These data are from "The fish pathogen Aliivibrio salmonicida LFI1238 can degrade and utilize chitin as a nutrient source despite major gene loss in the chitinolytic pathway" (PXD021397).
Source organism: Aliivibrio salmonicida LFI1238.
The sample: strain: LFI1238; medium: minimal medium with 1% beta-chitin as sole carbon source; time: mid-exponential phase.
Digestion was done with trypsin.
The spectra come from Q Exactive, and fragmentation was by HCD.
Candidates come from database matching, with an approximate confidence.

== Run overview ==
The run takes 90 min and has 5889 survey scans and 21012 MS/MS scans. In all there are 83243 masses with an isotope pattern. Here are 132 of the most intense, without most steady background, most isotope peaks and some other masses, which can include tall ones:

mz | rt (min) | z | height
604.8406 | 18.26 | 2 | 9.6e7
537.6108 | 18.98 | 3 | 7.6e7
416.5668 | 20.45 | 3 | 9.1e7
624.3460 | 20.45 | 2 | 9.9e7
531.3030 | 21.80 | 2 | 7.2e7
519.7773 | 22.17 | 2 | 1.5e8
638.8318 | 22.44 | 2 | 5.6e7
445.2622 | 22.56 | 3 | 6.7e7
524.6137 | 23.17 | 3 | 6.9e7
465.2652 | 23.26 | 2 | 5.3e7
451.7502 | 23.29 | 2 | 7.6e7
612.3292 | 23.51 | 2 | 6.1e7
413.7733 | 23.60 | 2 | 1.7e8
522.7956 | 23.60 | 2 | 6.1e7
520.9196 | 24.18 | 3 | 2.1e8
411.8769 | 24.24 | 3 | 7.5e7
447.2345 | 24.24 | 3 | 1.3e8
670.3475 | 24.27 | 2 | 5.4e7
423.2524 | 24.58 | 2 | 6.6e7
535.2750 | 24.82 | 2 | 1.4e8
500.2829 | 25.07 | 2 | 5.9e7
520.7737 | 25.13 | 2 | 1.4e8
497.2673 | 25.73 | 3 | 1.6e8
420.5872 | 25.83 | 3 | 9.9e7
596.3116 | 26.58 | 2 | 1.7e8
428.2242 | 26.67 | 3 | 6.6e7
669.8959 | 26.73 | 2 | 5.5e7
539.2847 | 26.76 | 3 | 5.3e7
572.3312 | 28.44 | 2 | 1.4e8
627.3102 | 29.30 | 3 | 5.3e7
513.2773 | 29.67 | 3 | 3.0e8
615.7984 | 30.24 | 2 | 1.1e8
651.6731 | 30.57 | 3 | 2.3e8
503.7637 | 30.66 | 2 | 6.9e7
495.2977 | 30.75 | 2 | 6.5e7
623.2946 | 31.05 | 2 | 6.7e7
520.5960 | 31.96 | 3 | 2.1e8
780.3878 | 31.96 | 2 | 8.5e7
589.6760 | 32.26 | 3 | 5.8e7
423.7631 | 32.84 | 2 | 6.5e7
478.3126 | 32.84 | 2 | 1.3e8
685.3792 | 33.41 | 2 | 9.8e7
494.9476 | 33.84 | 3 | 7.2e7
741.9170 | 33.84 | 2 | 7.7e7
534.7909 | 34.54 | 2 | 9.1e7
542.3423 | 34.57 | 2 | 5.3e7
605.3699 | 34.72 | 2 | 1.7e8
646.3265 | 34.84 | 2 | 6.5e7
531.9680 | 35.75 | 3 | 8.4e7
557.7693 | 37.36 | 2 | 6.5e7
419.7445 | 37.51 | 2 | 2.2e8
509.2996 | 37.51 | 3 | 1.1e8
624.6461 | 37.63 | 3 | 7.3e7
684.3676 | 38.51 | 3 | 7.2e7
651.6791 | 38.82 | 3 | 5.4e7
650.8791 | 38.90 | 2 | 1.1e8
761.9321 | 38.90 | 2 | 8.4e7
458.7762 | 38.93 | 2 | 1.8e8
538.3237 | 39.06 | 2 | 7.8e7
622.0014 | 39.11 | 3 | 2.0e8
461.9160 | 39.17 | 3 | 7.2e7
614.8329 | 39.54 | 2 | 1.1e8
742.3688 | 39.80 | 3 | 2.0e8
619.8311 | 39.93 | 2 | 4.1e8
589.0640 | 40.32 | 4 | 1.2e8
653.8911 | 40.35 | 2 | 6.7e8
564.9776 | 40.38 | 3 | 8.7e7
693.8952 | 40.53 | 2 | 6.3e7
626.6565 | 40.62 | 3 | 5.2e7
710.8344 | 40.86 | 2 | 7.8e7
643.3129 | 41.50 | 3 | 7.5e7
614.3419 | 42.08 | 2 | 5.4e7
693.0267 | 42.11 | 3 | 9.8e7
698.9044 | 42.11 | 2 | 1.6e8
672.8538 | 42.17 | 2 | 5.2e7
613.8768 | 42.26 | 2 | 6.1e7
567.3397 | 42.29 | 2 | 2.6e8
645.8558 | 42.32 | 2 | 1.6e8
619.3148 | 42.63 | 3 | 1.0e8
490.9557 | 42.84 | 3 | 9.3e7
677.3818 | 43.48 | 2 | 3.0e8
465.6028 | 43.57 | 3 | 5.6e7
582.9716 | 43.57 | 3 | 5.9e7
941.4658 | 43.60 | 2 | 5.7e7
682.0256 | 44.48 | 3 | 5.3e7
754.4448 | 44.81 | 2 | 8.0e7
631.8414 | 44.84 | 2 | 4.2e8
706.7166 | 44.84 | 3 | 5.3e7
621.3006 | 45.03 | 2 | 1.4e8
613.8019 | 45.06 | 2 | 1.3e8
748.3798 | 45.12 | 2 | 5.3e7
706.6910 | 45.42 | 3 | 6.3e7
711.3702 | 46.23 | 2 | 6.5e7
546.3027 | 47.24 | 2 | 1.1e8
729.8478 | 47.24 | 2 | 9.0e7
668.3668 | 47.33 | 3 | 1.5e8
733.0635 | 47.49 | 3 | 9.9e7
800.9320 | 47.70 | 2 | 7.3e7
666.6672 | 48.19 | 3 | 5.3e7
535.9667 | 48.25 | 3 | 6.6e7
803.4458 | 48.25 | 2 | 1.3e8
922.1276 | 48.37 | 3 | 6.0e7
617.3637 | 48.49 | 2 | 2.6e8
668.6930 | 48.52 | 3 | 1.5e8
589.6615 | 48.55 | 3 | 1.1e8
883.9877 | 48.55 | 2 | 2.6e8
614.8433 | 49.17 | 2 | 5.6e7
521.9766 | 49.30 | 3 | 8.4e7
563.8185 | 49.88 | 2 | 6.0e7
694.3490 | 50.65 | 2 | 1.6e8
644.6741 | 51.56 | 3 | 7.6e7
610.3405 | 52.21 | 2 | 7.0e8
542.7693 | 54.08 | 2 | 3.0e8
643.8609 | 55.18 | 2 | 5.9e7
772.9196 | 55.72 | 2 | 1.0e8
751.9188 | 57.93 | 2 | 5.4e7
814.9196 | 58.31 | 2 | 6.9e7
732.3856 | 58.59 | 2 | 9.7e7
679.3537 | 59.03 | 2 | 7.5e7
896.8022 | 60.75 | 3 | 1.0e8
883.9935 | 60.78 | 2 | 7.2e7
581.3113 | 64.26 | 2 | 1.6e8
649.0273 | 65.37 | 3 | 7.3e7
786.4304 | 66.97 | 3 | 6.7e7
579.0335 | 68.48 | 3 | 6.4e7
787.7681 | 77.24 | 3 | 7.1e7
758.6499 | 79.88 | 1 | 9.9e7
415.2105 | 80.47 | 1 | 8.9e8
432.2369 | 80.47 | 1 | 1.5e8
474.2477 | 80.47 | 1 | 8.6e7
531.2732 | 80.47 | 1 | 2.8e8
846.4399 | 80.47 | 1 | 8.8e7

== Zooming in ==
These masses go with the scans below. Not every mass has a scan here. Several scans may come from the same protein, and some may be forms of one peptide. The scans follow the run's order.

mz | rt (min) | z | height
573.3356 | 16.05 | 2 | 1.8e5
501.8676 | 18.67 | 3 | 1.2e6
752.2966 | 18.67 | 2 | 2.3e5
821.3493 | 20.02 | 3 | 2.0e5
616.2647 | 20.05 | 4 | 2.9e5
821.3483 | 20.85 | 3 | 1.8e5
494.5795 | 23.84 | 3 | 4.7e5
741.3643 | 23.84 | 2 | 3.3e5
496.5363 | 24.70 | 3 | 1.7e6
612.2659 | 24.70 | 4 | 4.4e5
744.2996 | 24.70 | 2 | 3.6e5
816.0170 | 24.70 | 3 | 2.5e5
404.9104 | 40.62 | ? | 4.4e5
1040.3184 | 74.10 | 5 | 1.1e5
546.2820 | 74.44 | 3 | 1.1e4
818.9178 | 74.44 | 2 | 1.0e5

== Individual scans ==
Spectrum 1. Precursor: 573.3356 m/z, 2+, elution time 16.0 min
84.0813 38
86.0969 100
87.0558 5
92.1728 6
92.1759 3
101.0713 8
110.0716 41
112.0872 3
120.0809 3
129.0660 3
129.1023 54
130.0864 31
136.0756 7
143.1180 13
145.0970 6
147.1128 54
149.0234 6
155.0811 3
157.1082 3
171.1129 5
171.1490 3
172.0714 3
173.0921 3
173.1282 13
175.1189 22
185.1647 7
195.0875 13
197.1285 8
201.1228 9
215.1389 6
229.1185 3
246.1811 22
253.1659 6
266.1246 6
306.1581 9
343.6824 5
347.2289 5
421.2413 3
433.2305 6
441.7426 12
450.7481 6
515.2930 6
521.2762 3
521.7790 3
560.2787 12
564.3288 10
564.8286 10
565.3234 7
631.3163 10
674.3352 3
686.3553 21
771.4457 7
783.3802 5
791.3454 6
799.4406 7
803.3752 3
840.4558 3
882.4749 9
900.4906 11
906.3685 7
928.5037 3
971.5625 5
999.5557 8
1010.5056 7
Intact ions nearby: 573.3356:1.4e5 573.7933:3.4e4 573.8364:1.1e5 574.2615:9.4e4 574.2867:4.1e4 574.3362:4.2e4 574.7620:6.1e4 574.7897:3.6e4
Possible identities: {"RGSLTGNLTVK": "99%"}
Protein: Succinyl-diaminopimelate desuccinylase (dapE, B6EJS8)
Matched peaks:
ion	m/z
immonium K-NH3	84.0813
immonium L/I	86.0969
immonium N	87.0558
immonium R-NH3	112.0872
y1-H2O	129.1023
y1-NH3	130.0864
y1	147.1128
int(GN)	172.0714
int(SL-CO)	173.1282
int(LT-H2O)	197.1285
int(SL)	201.1228
int(LT)	215.1389
y2	246.1811
b7(2+)	343.6824
y3	347.2289
b9-H2O(2+)	441.7426
b9(2+)	450.7481
b5	515.2930
precursor-H2O(2+)	564.3288
precursor-H2O(2+) 13C	564.8286
b7	686.3553
a8	771.4457
b8	799.4406
b9-H2O	882.4749
b9	900.4906
a10	971.5625
b10	999.5557
Further peaks fit a co-eluting peptide: GALDC[+57.0215]AGVNDR, 2+, precursor 574.26. Ions: b2 129.0660, y1 175.1189, y5 560.2787, y6 631.3163, y7 791.3454, y8 906.3685

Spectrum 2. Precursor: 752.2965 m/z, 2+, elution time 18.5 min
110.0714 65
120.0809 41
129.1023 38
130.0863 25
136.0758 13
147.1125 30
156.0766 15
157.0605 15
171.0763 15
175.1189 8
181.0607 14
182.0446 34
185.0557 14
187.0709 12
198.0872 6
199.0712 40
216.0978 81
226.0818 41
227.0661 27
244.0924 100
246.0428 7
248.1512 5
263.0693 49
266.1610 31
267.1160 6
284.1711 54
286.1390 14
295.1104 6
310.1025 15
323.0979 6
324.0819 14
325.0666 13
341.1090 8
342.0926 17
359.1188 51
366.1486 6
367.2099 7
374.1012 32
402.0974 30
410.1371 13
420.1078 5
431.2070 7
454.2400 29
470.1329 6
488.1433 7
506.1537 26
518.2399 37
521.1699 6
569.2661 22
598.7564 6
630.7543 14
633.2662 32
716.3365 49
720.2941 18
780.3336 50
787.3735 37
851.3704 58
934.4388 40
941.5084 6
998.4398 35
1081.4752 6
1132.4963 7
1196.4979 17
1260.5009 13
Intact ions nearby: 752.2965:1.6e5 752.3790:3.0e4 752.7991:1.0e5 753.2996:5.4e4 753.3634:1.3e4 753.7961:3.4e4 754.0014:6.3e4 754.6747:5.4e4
Possible identities: {"NEDM[+15.9949]FAFDSM[+15.9949]HK": "99%"}
Protein: Outer membrane protein (VSAL_I1132, B6EJ86)
Matched peaks:
ion	m/z
immonium H	110.0714
immonium F	120.0809
y1-H2O	129.1023
y1-NH3	130.0863
y1	147.1125
a2	216.0978
b2-H2O	226.0818
b2-NH3	227.0661
b2	244.0924
int(DM[+15.9949])	263.0693
y2-H2O	266.1610
int(M[+15.9949]F-CO)	267.1160
y2	284.1711
int(M[+15.9949]F)	295.1104
b3-H2O	341.1090
b3-NH3	342.0926
b3	359.1188
int(M[+15.9949]FA)	366.1486
y3-CH4SO	367.2099
int(DM[+15.9949]F)	410.1371
y3	431.2070
y4-CH4SO	454.2400
b4-H2O	488.1433
b4	506.1537
y4	518.2399
y5-CH4SO	569.2661
y10-CH4SO(2+)	598.7564
y10(2+)	630.7543
y5	633.2662
y6-CH4SO	716.3365
precursor-CH4SO(2+)	720.2941
y6	780.3336
y7-CH4SO	787.3735
y7	851.3704
y8-CH4SO	934.4388
y8	998.4398
y9-CH4SO	1081.4752
y10-CH4SO	1196.4979
y10	1260.5009

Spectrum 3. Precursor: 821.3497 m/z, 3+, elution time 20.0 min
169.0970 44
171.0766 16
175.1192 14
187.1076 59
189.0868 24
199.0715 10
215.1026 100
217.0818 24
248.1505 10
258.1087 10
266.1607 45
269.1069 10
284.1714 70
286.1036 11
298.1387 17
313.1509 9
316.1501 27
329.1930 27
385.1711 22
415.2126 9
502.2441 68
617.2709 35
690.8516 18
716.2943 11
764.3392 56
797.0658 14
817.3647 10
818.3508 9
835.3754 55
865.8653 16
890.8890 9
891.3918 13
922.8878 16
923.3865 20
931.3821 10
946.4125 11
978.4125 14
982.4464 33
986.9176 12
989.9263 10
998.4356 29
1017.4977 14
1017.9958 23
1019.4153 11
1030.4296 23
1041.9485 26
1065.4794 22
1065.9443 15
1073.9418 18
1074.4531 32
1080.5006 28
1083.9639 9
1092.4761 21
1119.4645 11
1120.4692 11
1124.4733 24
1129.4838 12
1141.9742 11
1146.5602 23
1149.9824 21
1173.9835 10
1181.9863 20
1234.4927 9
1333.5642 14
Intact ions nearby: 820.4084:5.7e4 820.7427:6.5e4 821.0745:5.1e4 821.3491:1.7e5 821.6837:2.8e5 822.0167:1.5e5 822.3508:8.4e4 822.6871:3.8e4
Possible identities: {"VDTSSQNSRNEDM[+15.9949]FAFDSMHK": "99%"}
Protein: Outer membrane protein (VSAL_I1132, B6EJ86)
Matched peaks:
ion	m/z
int(TS-H2O)	171.0766
a2	187.1076
int(TS)	189.0868
int(DT-H2O)	199.0715
b2	215.1026
int(DT)	217.0818
y2-H2O	266.1607
int(MH)	269.1069
y2	284.1714
b3-H2O	298.1387
b3	316.1501
b4-H2O	385.1711
y3	415.2126
y4	502.2441
y5	617.2709
y6	764.3392
y7-H2O	817.3647
y7-NH3	818.3508
y7	835.3754
y14(2+)	865.8653
y15-CH4SO(2+)	890.8890
y15-CH4SO(2+) 13C	891.3918
y15(2+)	922.8878
b16(2+)	923.3865
y16-NH3(2+)	978.4125
y8	982.4464
y16(2+)	986.9176
y17-CH4SO(2+)	998.4356
y17(2+)	1030.4296
y18-CH4SO(2+)	1041.9485
y9-CH4SO	1065.4794
y18(2+)	1073.9418
y19-CH4SO(2+)	1092.4761
y19(2+)	1124.4733
y9	1129.4838
y20-CH4SO(2+)	1149.9824
y20(2+)	1181.9863
b12	1333.5642

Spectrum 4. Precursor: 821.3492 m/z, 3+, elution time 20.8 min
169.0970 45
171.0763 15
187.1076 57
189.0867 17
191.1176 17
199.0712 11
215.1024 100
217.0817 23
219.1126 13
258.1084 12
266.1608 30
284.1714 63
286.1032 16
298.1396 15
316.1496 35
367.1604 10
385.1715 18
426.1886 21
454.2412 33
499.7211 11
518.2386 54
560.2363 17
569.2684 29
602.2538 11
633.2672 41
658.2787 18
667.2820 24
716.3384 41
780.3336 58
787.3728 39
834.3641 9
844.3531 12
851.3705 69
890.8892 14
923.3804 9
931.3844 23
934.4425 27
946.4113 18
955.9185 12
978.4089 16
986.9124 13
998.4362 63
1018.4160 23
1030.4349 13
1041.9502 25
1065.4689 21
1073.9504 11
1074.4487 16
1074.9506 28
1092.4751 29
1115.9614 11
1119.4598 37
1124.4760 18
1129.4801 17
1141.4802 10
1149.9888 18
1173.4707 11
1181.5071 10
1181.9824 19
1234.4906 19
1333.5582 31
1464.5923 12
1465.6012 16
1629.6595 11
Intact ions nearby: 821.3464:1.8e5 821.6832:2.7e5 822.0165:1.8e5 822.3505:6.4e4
Same precursor as scan 3. A modification may sit on another residue here, which would move the fragments between the two sites. Recurring here: that scan's b12, y2, y9, y16(2+), y17(2+), y18(2+), y19(2+) and y20(2+).
Possible identities: {"VDTSSQNSRNEDMFAFDSM[+15.9949]HK": "99%"}
Protein: Outer membrane protein (VSAL_I1132, B6EJ86)
Matched peaks:
ion	m/z
int(TS-H2O)	171.0763
a2	187.1076
int(TS)	189.0867
int(FA-CO)	191.1176
int(DT-H2O)	199.0712
b2	215.1024
int(DT)	217.0817
int(FA)	219.1126
y2-H2O	266.1608
y2	284.1714
b3-H2O	298.1396
b3	316.1496
b4-H2O	385.1715
y7(2+)	426.1886
y4-CH4SO	454.2412
y8(2+)	499.7211
y4	518.2386
y5-CH4SO	569.2684
y5	633.2672
b12-H2O(2+)	658.2787
b12(2+)	667.2820
y6-CH4SO	716.3384
y6	780.3336
y7-CH4SO	787.3728
y7	851.3705
y8-CH4SO	934.4425
y16-NH3(2+)	978.4089
y16(2+)	986.9124
y8	998.4362
y17(2+)	1030.4349
y18-CH4SO(2+)	1041.9502
y18(2+)	1073.9504
y18(2+) 13C	1074.4487
y18(2+) 13C2	1074.9506
y19-CH4SO(2+)	1092.4751
y19-NH3(2+)	1115.9614
y19(2+)	1124.4760
y9	1129.4801
y20-CH4SO(2+)	1149.9888
y20-NH3(2+)	1173.4707
y20(2+)	1181.9824
b12	1333.5582
b13	1464.5923
b13 13C	1465.6012

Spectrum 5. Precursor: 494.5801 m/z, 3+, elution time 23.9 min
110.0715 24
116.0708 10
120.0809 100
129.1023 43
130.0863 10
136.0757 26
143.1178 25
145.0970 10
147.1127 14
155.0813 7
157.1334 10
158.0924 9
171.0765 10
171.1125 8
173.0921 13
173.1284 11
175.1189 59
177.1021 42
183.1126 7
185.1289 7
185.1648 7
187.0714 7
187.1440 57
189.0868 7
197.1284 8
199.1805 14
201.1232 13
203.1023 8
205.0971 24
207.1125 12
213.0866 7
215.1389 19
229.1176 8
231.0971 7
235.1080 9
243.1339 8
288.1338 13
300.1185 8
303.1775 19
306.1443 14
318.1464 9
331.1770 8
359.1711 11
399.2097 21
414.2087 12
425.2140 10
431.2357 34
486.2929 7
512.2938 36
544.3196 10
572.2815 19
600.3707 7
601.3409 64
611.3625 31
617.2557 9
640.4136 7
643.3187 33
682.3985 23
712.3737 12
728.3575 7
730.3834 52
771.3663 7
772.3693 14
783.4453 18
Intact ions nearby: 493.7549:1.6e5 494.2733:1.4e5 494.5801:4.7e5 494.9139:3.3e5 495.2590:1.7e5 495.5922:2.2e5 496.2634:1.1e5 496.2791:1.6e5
Possible identities: {"FSTESTVEGLQQR": "99%"}
Protein: Succinyl-diaminopimelate desuccinylase (dapE, B6EJS8)
Matched peaks:
ion	m/z
immonium F	120.0809
y1-NH3	158.0924
y1	175.1189
a2	207.1125
b2	235.1080
y2	303.1775
b3-H2O	318.1464
y3-NH3	414.2087
y3	431.2357
y4	544.3196
y5	601.3409
y6-H2O	712.3737
y6	730.3834

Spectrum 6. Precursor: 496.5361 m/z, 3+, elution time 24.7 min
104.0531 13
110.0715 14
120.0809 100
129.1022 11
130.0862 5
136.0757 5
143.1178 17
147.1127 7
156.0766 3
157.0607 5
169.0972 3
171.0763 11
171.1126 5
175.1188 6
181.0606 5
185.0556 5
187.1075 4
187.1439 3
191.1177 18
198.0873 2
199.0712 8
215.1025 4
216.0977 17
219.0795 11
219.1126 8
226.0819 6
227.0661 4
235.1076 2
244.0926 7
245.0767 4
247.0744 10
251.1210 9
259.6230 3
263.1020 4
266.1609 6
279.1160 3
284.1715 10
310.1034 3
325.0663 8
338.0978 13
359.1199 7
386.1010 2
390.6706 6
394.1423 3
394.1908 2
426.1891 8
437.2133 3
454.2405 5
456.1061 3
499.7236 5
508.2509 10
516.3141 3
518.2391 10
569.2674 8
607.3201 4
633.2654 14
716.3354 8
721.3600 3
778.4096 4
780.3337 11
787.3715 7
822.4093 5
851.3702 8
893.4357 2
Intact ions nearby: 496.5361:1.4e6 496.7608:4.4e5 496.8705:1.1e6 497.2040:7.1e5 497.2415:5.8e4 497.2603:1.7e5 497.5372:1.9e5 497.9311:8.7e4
Relative to scan 2, this peptide measures about 15.99 Da lighter. Shared peaks include scan 2's b2, b3, y1, y2, y4, y5, y6 and y7.
Possible identities: {"NEDMFAFDSM[+15.9949]HK": "99%"}
Protein: Outer membrane protein (VSAL_I1132, B6EJ86)
Matched peaks:
ion	m/z
immonium M	104.0531
immonium H	110.0715
immonium F	120.0809
y1-H2O	129.1022
y1-NH3	130.0862
y1	147.1127
int(FA-CO)	191.1177
a2	216.0977
int(DM-CO)	219.0795
int(FA)	219.1126
b2-H2O	226.0819
b2-NH3	227.0661
int(FD-CO)	235.1076
b2	244.0926
int(ED)	245.0767
int(DM)	247.0744
int(MF-CO)	251.1210
y4(2+)	259.6230
int(FD)	263.1020
y2-H2O	266.1609
int(MF)	279.1160
y2	284.1715
b3	359.1199
y6(2+)	390.6706
int(DMF)	394.1423
y7-CH4SO(2+)	394.1908
y7(2+)	426.1891
y4-CH4SO	454.2405
y8(2+)	499.7236
y4	518.2391
y5-CH4SO	569.2674
y5	633.2654
y6-CH4SO	716.3354
y6	780.3337
y7-CH4SO	787.3715
y7	851.3702
Further peaks fit a co-eluting peptide: GITNVAFDR, 2+, precursor 496.76. Ions: b2 171.1126, y1 175.1188, y3 437.2133, y4 508.2509, y5 607.3201, y6 721.3600, y7 822.4093

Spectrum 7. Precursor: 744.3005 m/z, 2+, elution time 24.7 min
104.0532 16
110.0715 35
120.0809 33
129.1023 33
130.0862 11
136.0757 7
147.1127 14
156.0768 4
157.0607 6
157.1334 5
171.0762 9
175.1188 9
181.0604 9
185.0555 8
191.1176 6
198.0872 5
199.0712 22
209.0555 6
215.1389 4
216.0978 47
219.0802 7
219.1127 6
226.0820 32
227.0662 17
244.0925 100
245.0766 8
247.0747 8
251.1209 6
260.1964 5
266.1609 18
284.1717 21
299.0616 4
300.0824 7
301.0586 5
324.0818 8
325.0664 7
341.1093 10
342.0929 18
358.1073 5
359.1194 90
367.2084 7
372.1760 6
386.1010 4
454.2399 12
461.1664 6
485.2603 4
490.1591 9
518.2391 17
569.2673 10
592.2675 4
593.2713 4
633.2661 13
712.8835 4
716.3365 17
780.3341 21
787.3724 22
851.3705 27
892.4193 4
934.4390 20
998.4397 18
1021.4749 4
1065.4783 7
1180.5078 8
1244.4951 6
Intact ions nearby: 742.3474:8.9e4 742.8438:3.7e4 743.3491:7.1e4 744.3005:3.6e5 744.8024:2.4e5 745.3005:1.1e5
Same neutral mass as scan 6, in a different charge state and at about the same time. Shared peaks include scan 6's b2, b3, y1, y2, y4, y5, y6 and y7.
Possible identities: {"NEDMFAFDSM[+15.9949]HK": "99%"}
Protein: Outer membrane protein (VSAL_I1132, B6EJ86)
Matched peaks:
ion	m/z
immonium M	104.0532
immonium H	110.0715
immonium F	120.0809
y1-H2O	129.1023
y1-NH3	130.0862
y1	147.1127
int(FA-CO)	191.1176
a2	216.0978
int(DM-CO)	219.0802
int(FA)	219.1127
b2-H2O	226.0820
b2-NH3	227.0662
b2	244.0925
int(ED)	245.0766
int(DM)	247.0747
y2-H2O	266.1609
y2	284.1717
b3-H2O	341.1093
b3-NH3	342.0929
b3	359.1194
y3-CH4SO	367.2084
y4-CH4SO	454.2399
b4	490.1591
y4	518.2391
y5-CH4SO	569.2673
y5	633.2661
y6-CH4SO	716.3365
y6	780.3341
y7-CH4SO	787.3724
y7	851.3705
y8-CH4SO	934.4390
y8	998.4397
y9-CH4SO	1065.4783
y10-CH4SO	1180.5078
y10	1244.4951

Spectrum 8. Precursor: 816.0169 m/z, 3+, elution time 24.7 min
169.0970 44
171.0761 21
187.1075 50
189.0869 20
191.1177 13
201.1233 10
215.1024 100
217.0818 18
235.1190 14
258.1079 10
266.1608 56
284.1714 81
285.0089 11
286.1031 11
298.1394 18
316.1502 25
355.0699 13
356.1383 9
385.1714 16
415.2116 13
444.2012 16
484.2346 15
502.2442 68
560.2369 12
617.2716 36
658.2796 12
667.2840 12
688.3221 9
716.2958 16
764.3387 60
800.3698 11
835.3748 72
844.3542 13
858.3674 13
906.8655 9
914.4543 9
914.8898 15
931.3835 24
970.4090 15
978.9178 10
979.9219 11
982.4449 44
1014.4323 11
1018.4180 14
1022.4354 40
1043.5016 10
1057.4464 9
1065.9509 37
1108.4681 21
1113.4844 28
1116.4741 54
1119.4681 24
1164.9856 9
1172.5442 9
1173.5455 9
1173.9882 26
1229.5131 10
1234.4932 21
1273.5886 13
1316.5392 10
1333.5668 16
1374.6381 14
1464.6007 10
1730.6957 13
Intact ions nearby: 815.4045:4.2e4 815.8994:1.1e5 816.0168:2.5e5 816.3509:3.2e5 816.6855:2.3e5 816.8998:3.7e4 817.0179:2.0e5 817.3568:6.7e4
Relative to scan 4, this peptide measures about 16.00 Da lighter. Recurring here: scan 4's b2, b3, b12, b12(2+), b13 and y2. Moved by the same mass: that scan's y4 to 502.2442, y5 to 617.2716, y6 to 764.3387, y7 to 835.3748, y8 to 982.4449.
Possible identities: {"VDTSSQNSRNEDMFAFDSMHK": "99%"}
Protein: Outer membrane protein (VSAL_I1132, B6EJ86)
Matched peaks:
ion	m/z
int(TS-H2O)	171.0761
a2	187.1075
int(TS)	189.0869
b2	215.1024
int(DT)	217.0818
y2-H2O	266.1608
y2	284.1714
b3-H2O	298.1394
b3	316.1502
int(SMH)	356.1383
b4-H2O	385.1714
y3	415.2116
y4-H2O	484.2346
y4	502.2442
y5	617.2716
b12-H2O(2+)	658.2796
b12(2+)	667.2840
y6	764.3387
y7	835.3748
y15(2+)	914.8898
y16-NH3(2+)	970.4090
y16(2+)	978.9178
y8	982.4449
y17(2+)	1022.4354
y18-NH3(2+)	1057.4464
y18(2+)	1065.9509
y9	1113.4844
y19(2+)	1116.4741
y20-H2O(2+)	1164.9856
y20(2+)	1173.9882
b12-NH3	1316.5392
b12	1333.5668
b13	1464.6007

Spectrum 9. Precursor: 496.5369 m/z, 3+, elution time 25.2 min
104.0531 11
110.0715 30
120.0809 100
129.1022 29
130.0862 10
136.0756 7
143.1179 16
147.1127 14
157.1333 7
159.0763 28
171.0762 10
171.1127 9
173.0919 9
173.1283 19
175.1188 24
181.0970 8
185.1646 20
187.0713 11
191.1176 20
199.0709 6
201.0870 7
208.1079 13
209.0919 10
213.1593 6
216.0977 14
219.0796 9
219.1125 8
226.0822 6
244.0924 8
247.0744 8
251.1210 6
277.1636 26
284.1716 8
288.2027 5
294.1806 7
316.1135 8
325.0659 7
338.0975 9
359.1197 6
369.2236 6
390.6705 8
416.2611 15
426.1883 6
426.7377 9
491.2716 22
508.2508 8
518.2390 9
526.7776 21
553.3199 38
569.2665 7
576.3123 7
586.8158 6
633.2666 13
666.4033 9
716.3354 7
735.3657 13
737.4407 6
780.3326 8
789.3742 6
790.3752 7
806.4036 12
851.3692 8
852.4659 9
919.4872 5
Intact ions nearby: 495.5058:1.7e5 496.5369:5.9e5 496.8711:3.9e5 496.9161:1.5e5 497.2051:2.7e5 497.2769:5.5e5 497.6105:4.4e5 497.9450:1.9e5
Same precursor as scan 6 and at about the same time. Shared peaks include that scan's y1, y2, y4, y5, y6, y6(2+), y7 and y7(2+).
Possible identities: {"NEDMFAFDSM[+15.9949]HK": "99%"}
Protein: Outer membrane protein (VSAL_I1132, B6EJ86)
Matched peaks:
ion	m/z
immonium M	104.0531
immonium H	110.0715
immonium F	120.0809
y1-H2O	129.1022
y1-NH3	130.0862
y1	147.1127
a2	216.0977
b2-H2O	226.0822
b2	244.0924
y2	284.1716
b3	359.1197
y6(2+)	390.6705
y7(2+)	426.1883
y4	518.2390
y5-CH4SO	569.2665
y5	633.2666
y6-CH4SO	716.3354
y6	780.3326
y7	851.3692
Further peaks fit a co-eluting peptide: QPLVAEDAIHQIR, 3+, precursor 497.28. Ions: y1 175.1188, y2 288.2027, y3 416.2611, y4 553.3199, y5 666.4033, y6 737.4407, y7 852.4659

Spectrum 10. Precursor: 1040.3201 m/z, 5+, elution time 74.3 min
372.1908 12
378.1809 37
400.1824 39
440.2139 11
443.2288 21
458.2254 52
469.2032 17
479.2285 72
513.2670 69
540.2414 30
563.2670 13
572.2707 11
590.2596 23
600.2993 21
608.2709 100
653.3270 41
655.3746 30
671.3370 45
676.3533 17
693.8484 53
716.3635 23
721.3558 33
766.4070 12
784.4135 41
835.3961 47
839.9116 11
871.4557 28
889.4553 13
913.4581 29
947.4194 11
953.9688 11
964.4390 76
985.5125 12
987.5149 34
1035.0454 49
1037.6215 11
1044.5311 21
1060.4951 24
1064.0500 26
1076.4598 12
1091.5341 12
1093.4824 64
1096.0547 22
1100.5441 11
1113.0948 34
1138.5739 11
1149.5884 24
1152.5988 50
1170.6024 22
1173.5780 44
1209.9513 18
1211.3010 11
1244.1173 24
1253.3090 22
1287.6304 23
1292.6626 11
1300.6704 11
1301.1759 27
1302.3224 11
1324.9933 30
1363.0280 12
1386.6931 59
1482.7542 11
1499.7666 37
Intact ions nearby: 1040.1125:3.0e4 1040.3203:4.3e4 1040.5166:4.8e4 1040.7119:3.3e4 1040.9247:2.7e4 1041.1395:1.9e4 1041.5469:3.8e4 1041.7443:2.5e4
Possible identities: none found

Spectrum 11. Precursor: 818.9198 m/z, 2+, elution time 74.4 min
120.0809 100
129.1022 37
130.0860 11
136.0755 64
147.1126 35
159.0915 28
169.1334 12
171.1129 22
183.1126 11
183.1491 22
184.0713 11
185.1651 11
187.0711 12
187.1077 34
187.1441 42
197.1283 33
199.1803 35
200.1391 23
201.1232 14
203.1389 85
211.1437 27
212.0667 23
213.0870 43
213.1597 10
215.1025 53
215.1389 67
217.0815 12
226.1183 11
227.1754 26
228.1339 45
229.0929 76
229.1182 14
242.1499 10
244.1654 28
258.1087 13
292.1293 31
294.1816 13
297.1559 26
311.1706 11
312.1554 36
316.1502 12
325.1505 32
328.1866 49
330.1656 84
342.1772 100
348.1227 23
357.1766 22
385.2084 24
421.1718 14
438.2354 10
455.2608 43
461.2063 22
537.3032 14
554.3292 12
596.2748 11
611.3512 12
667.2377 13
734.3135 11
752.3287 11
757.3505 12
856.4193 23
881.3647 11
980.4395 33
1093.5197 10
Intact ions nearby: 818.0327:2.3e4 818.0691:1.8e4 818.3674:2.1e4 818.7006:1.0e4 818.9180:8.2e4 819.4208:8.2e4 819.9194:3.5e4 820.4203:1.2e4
Possible identities: {"LTDMYQEVLNNLLA": "99%"}
Protein: Succinyl-diaminopimelate desuccinylase (dapE, B6EJS8)
Matched peaks:
ion	m/z
immonium Y	136.0755
a2	187.1441
b2-H2O	197.1283
y2	203.1389
b2	215.1389
b3-H2O	312.1554
b3	330.1656
int(LNN)	342.1772
int(TDM)	348.1227
int(QEV)	357.1766
int(YQE)	421.1718
int(LNNL)	455.2608
b4	461.2063
b6-H2O	734.3135
b6	752.3287
b7	881.3647
b8	980.4395
b9	1093.5197

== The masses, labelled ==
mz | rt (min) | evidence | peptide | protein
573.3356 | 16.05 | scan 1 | RGSLTGNLTVK | dapE
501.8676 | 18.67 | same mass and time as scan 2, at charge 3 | NEDM[+15.9949]FAFDSM[+15.9949]HK | Outer membrane protein (B6EJ86)
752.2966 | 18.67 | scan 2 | NEDM[+15.9949]FAFDSM[+15.9949]HK | Outer membrane protein (B6EJ86)
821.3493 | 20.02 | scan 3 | VDTSSQNSRNEDM[+15.9949]FAFDSMHK | Outer membrane protein (B6EJ86)
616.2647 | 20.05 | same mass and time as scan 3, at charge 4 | VDTSSQNSRNEDM[+15.9949]FAFDSMHK | Outer membrane protein (B6EJ86)
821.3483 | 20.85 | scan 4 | VDTSSQNSRNEDMFAFDSM[+15.9949]HK | Outer membrane protein (B6EJ86)
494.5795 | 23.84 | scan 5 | FSTESTVEGLQQR | dapE
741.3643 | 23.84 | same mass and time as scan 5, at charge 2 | FSTESTVEGLQQR | dapE
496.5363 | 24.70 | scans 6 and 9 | NEDMFAFDSM[+15.9949]HK | Outer membrane protein (B6EJ86)
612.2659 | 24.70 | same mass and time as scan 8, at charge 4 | VDTSSQNSRNEDMFAFDSMHK | Outer membrane protein (B6EJ86)
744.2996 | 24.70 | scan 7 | NEDMFAFDSM[+15.9949]HK | Outer membrane protein (B6EJ86)
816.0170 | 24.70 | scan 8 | VDTSSQNSRNEDMFAFDSMHK | Outer membrane protein (B6EJ86)
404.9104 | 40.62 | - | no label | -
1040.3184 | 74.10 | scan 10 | no label | -
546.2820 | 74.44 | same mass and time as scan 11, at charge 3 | LTDMYQEVLNNLLA | dapE
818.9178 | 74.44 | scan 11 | LTDMYQEVLNNLLA | dapE

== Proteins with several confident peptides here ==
- Scans 1, 5 and 11: 3 peptides of Succinyl-diaminopimelate desuccinylase (dapE, B6EJS8). These scans cover residues 180-190, 260-272 and 364-377 of its 377 residues.
- Scans 2, 3, 4, 6, 7, 8 and 9: 2 peptides of Outer membrane protein (VSAL_I1132, B6EJ86). These scans cover residues 20-40 of its 332 residues.